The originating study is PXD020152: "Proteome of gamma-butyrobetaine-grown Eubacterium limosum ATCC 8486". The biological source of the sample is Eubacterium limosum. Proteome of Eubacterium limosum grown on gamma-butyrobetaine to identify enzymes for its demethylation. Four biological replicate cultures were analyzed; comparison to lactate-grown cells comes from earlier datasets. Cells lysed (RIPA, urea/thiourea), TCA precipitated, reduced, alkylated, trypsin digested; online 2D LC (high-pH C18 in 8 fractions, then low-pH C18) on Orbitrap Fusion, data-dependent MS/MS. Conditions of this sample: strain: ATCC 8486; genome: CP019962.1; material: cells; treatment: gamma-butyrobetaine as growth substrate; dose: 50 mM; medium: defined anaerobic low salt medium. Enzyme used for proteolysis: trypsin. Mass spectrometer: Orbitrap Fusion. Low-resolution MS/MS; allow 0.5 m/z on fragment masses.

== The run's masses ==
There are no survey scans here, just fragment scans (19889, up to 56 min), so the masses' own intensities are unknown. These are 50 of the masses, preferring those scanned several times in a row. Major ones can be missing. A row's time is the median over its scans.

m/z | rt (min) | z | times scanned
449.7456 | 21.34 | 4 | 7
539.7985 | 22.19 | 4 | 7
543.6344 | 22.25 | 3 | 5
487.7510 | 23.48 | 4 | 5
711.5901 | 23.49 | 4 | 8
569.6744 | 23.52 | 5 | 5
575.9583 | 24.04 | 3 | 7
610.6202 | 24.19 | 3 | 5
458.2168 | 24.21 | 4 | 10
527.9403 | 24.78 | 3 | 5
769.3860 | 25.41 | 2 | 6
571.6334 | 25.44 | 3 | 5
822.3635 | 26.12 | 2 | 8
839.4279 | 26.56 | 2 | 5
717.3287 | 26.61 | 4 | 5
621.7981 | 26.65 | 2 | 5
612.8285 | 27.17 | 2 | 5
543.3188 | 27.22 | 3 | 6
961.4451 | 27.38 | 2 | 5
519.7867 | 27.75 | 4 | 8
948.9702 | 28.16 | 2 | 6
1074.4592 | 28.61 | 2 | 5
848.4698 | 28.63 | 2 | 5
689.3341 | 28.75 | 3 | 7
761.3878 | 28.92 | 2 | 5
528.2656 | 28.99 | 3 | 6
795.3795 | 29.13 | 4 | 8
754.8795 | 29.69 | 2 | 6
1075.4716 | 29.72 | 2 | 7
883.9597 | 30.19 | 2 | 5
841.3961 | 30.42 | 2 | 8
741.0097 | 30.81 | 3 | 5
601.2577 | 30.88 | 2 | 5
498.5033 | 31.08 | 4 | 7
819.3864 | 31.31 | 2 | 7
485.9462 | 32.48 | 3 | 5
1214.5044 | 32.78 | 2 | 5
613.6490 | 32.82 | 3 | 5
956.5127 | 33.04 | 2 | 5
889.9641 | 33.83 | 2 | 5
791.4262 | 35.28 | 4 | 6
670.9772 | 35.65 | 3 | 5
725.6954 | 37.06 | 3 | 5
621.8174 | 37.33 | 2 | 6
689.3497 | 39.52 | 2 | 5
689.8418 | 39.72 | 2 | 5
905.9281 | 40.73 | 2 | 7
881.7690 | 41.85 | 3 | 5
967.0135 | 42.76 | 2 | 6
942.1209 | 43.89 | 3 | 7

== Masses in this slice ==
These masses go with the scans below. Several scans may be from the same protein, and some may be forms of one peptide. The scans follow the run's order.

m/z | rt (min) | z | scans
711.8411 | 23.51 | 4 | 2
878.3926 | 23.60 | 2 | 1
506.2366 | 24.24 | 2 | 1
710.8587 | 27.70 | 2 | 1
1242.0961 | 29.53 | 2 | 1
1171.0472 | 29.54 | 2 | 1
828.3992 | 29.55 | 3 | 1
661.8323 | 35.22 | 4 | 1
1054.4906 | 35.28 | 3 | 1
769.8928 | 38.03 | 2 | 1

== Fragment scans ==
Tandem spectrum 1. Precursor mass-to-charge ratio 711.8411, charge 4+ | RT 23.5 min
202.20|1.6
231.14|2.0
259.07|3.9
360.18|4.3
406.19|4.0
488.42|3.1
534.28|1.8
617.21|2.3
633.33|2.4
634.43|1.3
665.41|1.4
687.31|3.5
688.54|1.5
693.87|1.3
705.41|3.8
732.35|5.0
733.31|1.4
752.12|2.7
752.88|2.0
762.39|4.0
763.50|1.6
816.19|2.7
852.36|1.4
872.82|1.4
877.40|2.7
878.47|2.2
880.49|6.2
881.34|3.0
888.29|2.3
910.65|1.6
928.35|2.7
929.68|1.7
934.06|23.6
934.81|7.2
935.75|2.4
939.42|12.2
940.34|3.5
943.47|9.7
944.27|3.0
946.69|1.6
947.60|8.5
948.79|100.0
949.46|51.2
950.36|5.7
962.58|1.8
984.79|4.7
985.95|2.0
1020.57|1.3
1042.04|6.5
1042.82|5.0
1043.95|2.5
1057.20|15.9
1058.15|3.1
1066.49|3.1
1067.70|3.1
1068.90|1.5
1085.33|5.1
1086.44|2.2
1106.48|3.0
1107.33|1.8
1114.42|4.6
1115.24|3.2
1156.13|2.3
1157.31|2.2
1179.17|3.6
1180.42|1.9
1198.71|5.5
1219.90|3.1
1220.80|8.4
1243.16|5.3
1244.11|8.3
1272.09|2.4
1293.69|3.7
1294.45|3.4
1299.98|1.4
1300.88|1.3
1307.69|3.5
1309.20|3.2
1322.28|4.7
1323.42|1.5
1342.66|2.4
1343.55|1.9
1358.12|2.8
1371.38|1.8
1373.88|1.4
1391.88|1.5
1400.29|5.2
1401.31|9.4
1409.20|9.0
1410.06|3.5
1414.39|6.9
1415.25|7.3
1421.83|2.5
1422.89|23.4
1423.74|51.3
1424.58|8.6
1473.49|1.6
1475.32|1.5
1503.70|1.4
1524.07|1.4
Top hit: not identified

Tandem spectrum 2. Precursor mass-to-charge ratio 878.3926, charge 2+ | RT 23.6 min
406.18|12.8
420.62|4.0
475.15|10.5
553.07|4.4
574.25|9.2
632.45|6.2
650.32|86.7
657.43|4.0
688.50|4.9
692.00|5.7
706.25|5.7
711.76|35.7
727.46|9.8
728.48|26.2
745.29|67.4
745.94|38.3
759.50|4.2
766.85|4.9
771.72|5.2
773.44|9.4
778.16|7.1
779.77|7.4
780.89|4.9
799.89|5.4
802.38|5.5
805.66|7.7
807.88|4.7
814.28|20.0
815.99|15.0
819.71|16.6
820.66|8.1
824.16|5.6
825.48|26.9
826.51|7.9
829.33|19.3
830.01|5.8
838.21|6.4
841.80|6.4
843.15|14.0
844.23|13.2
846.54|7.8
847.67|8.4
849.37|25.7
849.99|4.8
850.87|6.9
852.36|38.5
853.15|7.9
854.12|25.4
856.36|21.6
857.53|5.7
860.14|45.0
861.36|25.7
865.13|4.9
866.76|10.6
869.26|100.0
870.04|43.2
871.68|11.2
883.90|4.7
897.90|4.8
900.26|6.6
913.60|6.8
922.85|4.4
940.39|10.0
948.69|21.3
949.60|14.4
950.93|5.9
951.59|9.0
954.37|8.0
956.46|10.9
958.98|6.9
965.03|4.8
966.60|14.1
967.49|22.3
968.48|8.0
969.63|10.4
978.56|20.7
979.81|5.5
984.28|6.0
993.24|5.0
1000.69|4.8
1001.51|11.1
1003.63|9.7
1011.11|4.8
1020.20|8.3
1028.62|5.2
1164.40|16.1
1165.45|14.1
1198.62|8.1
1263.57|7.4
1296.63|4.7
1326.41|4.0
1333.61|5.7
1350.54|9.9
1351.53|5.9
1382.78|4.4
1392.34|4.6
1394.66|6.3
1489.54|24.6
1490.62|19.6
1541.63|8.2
Top hit: EHPEVYTHLEDC[Carbamidomethyl]AR
Probability correct: 0.99
Not ruled out: none in contention
From: Glutamate-1-semialdehyde 2,1-aminomutase (hemL, A0AAC9QZ25)
Ions assigned:
869.26 precursor-18^2
650.32 y5
745.29 y12^2
1489.54 y12
856.36 b7
1490.62 y12 iso1
1164.40 y9
1165.45 y9 iso1
406.18 y3
1001.51 y8
475.15 b4-18
1350.54 b11
574.25 b5-18
1263.57 y10
900.26 y7
838.21 b7-18
984.28 y8-17
1351.53 b11 iso1
857.53 b7 iso1

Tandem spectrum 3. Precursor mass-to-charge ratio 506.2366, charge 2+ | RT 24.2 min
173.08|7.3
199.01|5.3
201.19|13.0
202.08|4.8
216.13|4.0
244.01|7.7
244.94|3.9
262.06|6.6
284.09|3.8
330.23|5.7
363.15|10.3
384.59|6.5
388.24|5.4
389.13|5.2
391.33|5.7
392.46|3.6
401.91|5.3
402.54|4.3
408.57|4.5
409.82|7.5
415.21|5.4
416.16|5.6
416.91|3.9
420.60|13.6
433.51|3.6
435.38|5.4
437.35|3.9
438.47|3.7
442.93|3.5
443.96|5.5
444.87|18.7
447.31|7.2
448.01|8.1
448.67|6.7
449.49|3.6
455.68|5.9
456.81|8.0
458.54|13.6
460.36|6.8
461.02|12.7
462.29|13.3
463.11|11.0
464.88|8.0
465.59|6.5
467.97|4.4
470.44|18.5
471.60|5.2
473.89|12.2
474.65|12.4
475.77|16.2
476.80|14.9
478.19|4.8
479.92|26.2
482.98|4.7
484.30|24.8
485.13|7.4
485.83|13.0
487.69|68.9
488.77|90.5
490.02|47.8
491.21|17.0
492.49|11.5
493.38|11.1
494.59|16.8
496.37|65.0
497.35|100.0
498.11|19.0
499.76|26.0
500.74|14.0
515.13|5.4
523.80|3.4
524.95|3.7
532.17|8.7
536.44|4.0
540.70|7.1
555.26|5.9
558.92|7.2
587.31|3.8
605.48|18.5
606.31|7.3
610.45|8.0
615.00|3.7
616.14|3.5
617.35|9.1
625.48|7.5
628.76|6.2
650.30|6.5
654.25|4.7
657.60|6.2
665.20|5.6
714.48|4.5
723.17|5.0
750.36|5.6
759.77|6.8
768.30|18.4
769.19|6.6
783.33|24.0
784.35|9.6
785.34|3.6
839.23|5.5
Top hit: unidentified

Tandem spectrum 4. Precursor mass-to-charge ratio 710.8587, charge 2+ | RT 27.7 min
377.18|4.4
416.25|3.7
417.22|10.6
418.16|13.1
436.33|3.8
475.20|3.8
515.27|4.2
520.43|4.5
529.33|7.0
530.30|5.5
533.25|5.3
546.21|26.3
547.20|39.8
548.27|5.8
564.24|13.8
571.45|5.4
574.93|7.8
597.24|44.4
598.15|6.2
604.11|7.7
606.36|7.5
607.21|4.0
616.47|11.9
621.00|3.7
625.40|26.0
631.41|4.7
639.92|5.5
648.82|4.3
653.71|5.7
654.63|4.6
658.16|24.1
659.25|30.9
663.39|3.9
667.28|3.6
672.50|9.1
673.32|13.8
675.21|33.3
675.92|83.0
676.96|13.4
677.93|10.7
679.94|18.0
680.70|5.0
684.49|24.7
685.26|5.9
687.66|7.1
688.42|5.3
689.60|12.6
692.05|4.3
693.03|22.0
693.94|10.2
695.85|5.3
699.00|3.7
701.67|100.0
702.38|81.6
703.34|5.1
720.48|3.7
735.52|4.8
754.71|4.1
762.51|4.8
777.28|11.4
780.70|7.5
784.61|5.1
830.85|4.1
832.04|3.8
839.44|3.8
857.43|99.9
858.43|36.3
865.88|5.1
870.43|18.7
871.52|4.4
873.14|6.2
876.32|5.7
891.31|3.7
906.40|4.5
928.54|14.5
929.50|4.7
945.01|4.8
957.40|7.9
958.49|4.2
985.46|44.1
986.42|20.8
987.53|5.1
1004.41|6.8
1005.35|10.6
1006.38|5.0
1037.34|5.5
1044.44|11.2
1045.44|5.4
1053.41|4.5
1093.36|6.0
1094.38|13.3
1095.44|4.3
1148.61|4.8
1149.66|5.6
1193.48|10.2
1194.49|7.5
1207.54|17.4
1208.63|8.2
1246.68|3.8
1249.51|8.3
Top hit: GNTYGAPTEIEIR
Probability correct: 0.99
Not ruled out: none in contention
From: Glutamate-1-semialdehyde 2,1-aminomutase (hemL, A0AAC9QZ25)
Ions assigned:
701.67 precursor-18^2
857.43 y7
985.46 y9
547.20 b6-17
858.43 y7 iso1
659.25 y5
546.21 b6-18
625.40 y11^2
928.54 y8
564.24 b6
673.32 y12-18^2
418.16 b4-18
616.47 y11-18^2
417.22 y3
1249.51 y11
1004.41 b10
548.27 b6-17 iso1
530.30 y4
1148.61 y10
929.50 y8 iso1
839.44 y7-18
1246.68 b12
475.20 b5-18
891.31 b9

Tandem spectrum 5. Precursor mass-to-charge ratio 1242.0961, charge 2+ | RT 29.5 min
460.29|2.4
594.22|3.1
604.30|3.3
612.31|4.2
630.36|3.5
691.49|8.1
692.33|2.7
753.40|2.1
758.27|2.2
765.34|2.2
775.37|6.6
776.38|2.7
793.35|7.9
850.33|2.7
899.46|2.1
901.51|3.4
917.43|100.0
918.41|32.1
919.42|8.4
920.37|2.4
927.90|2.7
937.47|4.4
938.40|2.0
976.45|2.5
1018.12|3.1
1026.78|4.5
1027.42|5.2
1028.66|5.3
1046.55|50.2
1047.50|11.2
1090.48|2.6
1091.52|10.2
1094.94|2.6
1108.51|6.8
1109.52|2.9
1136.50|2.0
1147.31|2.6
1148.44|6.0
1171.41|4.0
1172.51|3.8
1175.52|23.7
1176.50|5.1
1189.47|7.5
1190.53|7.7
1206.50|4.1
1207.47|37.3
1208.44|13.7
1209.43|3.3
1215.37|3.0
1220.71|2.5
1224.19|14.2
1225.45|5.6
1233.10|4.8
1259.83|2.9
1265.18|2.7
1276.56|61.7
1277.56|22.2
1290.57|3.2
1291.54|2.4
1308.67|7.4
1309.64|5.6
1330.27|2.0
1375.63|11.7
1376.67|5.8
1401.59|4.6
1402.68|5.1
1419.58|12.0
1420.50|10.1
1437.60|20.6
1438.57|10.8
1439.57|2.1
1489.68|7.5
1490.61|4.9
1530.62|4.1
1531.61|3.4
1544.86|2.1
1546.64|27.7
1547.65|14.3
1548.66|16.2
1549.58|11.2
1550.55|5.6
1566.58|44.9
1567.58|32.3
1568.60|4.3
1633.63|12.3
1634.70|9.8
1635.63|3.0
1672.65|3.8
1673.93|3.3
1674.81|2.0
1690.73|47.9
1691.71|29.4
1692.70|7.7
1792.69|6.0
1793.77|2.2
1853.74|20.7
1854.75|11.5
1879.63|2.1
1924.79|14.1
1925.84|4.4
Top hit: TSLEQAYGSGNVTEEPESGSLSIK
Probability correct: 0.99
Not ruled out: none in contention
From: Phage tail protein (B2M23_11365, A0AAC9QY15)
Ions assigned:
917.43 y9
1276.56 y12
1046.55 y10
1690.73 y17
1566.58 b15
1207.47 b12
1567.58 b15 iso1
918.41 y9 iso1
1691.71 y17 iso1
1546.64 y15
1175.52 y11
1277.56 y12 iso1
1853.74 y18
1437.60 b14
1548.66 b15-18
1547.65 y15 iso1
1924.79 y19
1208.44 b12 iso1
1633.63 y16
1419.58 b14-18
1375.63 y13
1854.75 y18 iso1
1047.50 y10 iso1
1438.57 b14 iso1
1091.52 y21^2 or b11-17
1634.70 y16 iso1
691.49 y7
793.35 b7
1190.53 b12-17
1189.47 b12-18
1489.68 y14
1308.67 b13
1108.51 b11
775.37 b7-18
1792.69 b17
1376.67 y13 iso1
1309.64 b13 iso1
1176.50 y11 iso1
1490.61 y14 iso1
1233.10 precursor-18^2
1925.84 y19 iso1
937.47 b9
612.31 b6-18
1672.65 y17-18
604.30 y6
1290.57 b13-18
1109.52 b11 iso1
692.33 y7 iso1
850.33 b8
1090.48 b11-18
976.45 b10-18
460.29 y4
1793.77 b17 iso1
765.34 a7
899.46 y9-18
1879.63 b18
938.40 b9 iso1

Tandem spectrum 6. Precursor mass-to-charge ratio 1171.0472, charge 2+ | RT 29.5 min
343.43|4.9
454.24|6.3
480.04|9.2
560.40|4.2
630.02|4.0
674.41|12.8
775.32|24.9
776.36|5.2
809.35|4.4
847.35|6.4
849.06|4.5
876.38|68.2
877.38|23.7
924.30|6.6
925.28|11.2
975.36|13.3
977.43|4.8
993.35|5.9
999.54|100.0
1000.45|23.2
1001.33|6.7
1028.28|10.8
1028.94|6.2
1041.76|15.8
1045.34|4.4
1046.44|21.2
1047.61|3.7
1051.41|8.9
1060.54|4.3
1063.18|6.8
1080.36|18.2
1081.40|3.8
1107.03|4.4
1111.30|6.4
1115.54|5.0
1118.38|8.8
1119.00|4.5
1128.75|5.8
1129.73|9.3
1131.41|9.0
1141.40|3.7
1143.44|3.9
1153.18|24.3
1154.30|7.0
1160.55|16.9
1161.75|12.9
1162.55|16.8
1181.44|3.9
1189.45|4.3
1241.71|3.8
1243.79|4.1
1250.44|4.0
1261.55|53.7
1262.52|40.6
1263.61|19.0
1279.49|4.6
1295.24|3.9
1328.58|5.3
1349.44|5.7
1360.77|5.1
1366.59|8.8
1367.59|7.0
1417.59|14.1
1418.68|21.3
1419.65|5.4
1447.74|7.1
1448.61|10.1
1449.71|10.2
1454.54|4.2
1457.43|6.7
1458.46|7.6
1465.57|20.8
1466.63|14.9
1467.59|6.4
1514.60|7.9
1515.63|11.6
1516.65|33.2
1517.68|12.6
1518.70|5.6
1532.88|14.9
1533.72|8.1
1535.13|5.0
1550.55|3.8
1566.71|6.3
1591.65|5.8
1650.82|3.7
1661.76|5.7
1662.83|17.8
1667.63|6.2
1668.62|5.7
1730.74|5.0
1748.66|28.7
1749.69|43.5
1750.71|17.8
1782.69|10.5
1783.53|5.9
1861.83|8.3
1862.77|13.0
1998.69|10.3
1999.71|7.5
Top hit: C[Carbamidomethyl]VGYISEDGVTNAVTTDSEPVK
Probability correct: 0.99
Not ruled out: none in contention
From: Phage tail protein (B2M23_11365, A0AAC9QY15)
Ions assigned:
876.38 y8
1261.55 y12
1262.52 y12 iso1
1748.66 y17
775.32 y7
877.38 y8 iso1
1046.44 y10
1465.57 b14
1080.36 b10
1160.55 y11
1041.76 y20^2
1466.63 b14 iso1
1417.59 y14
975.36 y9
1161.75 y11 iso1
674.41 y6
1515.63 y15-17
1782.69 b17
1998.69 b19
1449.71 b14-17 iso1
1448.61 b14-17
480.04 b4
1366.59 b13
1861.83 y18
1514.60 y15-18
1999.71 b19 iso1
1367.59 b13 iso1
924.30 b8
1566.71 b15
454.24 y4-18
1667.63 b16
1783.53 b17 iso1
1349.44 b13-17
1661.76 y16
1668.62 b16 iso1
776.36 y7 iso1
1730.74 y17-18
809.35 b7
1143.44 y11-17
1181.44 b11
1081.40 b10 iso1
1047.61 y10 iso1

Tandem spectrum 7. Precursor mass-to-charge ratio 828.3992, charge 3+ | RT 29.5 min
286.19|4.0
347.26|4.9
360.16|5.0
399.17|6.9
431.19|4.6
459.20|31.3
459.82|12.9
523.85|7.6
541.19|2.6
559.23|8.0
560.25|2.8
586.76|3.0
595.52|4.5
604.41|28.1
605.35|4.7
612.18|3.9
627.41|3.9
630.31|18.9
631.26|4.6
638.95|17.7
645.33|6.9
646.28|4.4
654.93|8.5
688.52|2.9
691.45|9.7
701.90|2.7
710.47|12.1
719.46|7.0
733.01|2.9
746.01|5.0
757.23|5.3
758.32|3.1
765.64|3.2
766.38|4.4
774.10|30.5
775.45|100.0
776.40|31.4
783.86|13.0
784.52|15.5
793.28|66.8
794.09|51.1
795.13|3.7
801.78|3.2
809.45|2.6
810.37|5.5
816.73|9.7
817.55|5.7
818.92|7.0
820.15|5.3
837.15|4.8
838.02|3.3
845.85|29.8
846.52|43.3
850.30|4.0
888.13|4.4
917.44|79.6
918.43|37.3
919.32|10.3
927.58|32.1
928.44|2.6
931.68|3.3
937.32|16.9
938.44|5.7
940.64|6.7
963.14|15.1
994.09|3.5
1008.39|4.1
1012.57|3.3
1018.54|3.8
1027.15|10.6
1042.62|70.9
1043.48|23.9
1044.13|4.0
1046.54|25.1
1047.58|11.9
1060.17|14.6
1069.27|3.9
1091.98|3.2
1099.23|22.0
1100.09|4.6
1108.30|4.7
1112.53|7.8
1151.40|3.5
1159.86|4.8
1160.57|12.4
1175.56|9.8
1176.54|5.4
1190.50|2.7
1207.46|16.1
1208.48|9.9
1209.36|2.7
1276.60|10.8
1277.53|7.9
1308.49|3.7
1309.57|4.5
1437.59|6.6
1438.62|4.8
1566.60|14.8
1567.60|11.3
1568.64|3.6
Same neutral mass as scan 5, in a different charge state and at about the same time. Shared peaks include that scan's b13, b14, b15, y7, y9, y10, y11 and y12.
Top hit: TSLEQAYGSGNVTEEPESGSLSIK
Probability correct: 0.99
Not ruled out: none in contention
From: Phage tail protein (B2M23_11365, A0AAC9QY15)
Ions assigned:
917.44 y9
793.28 b7
918.43 y9 iso1
927.58 y18^2
459.20 y9^2
774.10 y15^2
845.85 y17^2
604.41 b12^2 or y6
1046.54 y10
630.31 b6
638.95 y12^2
937.32 b9
1207.46 b12
963.14 y19^2
1566.60 b15
1060.17 b21-18^2
783.86 b15^2
710.47 b14-18^2
1047.58 y10 iso1
1567.60 b15 iso1
1276.60 y12
1027.15 y20^2
1208.48 b12 iso1
1175.56 y11
691.45 y7
654.93 b13^2
559.23 b5
1277.53 y12 iso1
1112.53 b22^2
719.46 b14^2
1437.59 b14
938.44 b9 iso1
1176.54 y11 iso1
347.26 y3
1438.62 b14 iso1
431.19 b4
631.26 b6 iso1
850.30 b8
1308.49 b13
1012.57 b20^2
688.52 y13^2
560.25 b5 iso1
1190.50 b12-17
541.19 b5-18

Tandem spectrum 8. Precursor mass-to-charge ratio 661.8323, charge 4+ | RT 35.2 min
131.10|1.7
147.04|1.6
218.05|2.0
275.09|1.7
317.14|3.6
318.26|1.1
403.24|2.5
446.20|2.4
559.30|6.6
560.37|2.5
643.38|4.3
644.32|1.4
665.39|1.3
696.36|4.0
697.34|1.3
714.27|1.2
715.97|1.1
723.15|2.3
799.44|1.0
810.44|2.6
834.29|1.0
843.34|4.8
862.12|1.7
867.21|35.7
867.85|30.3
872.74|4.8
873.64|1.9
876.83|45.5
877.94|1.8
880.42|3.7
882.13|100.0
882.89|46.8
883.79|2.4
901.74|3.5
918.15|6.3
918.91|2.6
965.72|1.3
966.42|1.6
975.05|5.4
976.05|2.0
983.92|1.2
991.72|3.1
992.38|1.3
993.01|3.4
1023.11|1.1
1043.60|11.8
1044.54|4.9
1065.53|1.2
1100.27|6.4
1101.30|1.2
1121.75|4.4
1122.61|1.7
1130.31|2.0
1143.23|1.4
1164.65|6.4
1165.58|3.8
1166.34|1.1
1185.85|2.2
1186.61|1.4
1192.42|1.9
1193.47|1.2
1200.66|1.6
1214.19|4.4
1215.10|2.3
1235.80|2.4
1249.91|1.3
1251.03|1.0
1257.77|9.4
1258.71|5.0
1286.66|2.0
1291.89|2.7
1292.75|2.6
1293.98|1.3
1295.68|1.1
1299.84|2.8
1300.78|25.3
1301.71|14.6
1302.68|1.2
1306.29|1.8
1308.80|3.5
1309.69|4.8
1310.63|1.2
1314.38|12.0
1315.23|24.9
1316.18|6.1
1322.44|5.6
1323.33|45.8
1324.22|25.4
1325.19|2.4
Top hit: not identified

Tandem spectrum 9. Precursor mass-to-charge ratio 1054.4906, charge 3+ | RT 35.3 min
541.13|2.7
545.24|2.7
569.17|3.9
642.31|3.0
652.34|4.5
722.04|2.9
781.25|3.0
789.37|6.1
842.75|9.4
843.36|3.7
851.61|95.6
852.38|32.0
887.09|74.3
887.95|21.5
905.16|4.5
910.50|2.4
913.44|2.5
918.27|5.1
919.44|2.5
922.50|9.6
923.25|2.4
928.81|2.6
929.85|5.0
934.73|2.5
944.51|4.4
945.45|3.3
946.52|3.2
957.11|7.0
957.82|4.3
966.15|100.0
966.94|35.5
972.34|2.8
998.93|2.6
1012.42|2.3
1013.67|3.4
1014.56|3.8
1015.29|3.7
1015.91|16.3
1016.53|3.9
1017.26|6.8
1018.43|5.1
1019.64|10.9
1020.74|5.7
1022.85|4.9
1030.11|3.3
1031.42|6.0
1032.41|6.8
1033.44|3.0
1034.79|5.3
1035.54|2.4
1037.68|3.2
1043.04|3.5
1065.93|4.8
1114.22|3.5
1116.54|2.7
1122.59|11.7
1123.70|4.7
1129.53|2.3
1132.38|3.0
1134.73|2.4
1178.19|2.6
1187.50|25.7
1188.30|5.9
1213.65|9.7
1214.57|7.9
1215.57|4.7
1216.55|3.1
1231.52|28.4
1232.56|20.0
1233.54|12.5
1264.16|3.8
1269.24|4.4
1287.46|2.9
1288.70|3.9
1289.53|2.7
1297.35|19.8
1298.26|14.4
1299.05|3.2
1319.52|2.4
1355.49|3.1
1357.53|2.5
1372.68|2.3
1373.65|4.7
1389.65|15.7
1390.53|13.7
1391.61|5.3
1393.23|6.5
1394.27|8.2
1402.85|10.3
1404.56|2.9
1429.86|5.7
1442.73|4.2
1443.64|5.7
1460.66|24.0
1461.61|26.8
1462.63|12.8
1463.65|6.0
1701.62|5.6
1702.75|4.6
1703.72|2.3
Top hit: DNEPIGYEITVSAAPDSDGNTAYEYIASAK
Probability correct: 0.99
Not ruled out: none in contention
From: Phage tail protein (B2M23_11365, A0AAC9QY15)
Ions assigned:
966.15 y19^2
851.61 y16^2
887.09 y17^2
1231.52 b11
1461.61 b14 iso1
1187.50 y23^2
1460.66 b14
1232.56 b11 iso1
1297.35 y25^2
1015.91 y20^2
1389.65 b13
1390.53 b13 iso1
1122.59 y22^2
1213.65 b11-18 or y11-17
922.50 y18^2
842.75 y16-18^2 or y16-17^2
789.37 b7
1031.42 b9
1701.62 y16
918.27 b8
1702.75 y16 iso1
652.34 y6
944.51 y8
569.17 b5
945.45 y8 iso1
1132.38 b10
1116.54 y10
919.44 b8 iso1

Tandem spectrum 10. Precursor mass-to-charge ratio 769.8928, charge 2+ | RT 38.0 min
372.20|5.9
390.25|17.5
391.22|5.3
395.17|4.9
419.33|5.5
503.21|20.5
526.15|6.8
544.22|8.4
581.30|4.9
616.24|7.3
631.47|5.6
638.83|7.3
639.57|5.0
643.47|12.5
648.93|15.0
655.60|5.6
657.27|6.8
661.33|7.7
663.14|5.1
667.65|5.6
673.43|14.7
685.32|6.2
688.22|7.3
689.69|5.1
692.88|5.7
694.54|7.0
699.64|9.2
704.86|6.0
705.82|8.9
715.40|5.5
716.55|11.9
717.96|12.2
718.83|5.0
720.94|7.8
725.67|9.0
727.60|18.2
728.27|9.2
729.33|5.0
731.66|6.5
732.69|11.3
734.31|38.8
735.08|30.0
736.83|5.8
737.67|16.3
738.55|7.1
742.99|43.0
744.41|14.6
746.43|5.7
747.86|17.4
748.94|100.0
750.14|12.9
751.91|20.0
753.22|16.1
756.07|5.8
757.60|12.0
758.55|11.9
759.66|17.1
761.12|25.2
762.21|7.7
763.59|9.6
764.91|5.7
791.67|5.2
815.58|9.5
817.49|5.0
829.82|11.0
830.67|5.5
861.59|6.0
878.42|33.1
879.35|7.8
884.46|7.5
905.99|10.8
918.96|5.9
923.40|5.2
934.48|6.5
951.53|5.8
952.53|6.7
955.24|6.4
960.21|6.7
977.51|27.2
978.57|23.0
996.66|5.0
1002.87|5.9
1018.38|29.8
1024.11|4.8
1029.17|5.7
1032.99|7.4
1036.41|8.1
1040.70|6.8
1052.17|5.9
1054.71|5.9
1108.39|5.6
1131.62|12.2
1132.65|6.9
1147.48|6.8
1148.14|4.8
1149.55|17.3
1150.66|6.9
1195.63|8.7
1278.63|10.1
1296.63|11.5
Top hit: ELTSMVDFLIENK
Probability correct: 0.99
Not ruled out: none in contention
From: Galactosyldiacylglycerol synthase (B2M23_17090, A0AAC9QWN7)
Ions assigned:
878.42 y7
1018.38 b9-18
977.51 y8
761.12 precursor-18^2
503.21 y4
390.25 y3
1149.55 b10
648.93 y11^2
1131.62 b10-18
1296.63 y11
1278.63 b11
1195.63 y10
544.22 b5-18
1036.41 b9
879.35 y7 iso1
661.33 b6
616.24 y5
1150.66 b10 iso1
1132.65 b10-18 iso1
372.20 y3-18
746.43 y6-17
391.22 y3 iso1
923.40 b8

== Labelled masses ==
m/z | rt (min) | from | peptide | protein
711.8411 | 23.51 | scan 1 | no label | -
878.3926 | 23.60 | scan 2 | EHPEVYTHLEDC[Carbamidomethyl]AR | hemL
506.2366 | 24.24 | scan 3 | no label | -
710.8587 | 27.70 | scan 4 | GNTYGAPTEIEIR | hemL
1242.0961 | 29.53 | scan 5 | TSLEQAYGSGNVTEEPESGSLSIK | Phage tail protein (A0AAC9QY15)
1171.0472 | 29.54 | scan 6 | C[Carbamidomethyl]VGYISEDGVTNAVTTDSEPVK | Phage tail protein (A0AAC9QY15)
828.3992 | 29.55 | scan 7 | TSLEQAYGSGNVTEEPESGSLSIK | Phage tail protein (A0AAC9QY15)
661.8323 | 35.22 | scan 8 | no label | -
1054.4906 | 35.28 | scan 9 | DNEPIGYEITVSAAPDSDGNTAYEYIASAK | Phage tail protein (A0AAC9QY15)
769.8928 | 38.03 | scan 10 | ELTSMVDFLIENK | Galactosyldiacylglycerol synthase (A0AAC9QWN7)

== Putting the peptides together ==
- Scans 2 and 4: 2 peptides of Glutamate-1-semialdehyde 2,1-aminomutase (hemL, A0AAC9QZ25). These scans cover residues 84-96 and 319-332 of its 429 residues.
- Scans 5, 6, 7 and 9: 3 peptides of Phage tail protein (B2M23_11365, A0AAC9QY15). These scans cover residues 42-63, 91-114 and 156-185 of its 185 residues.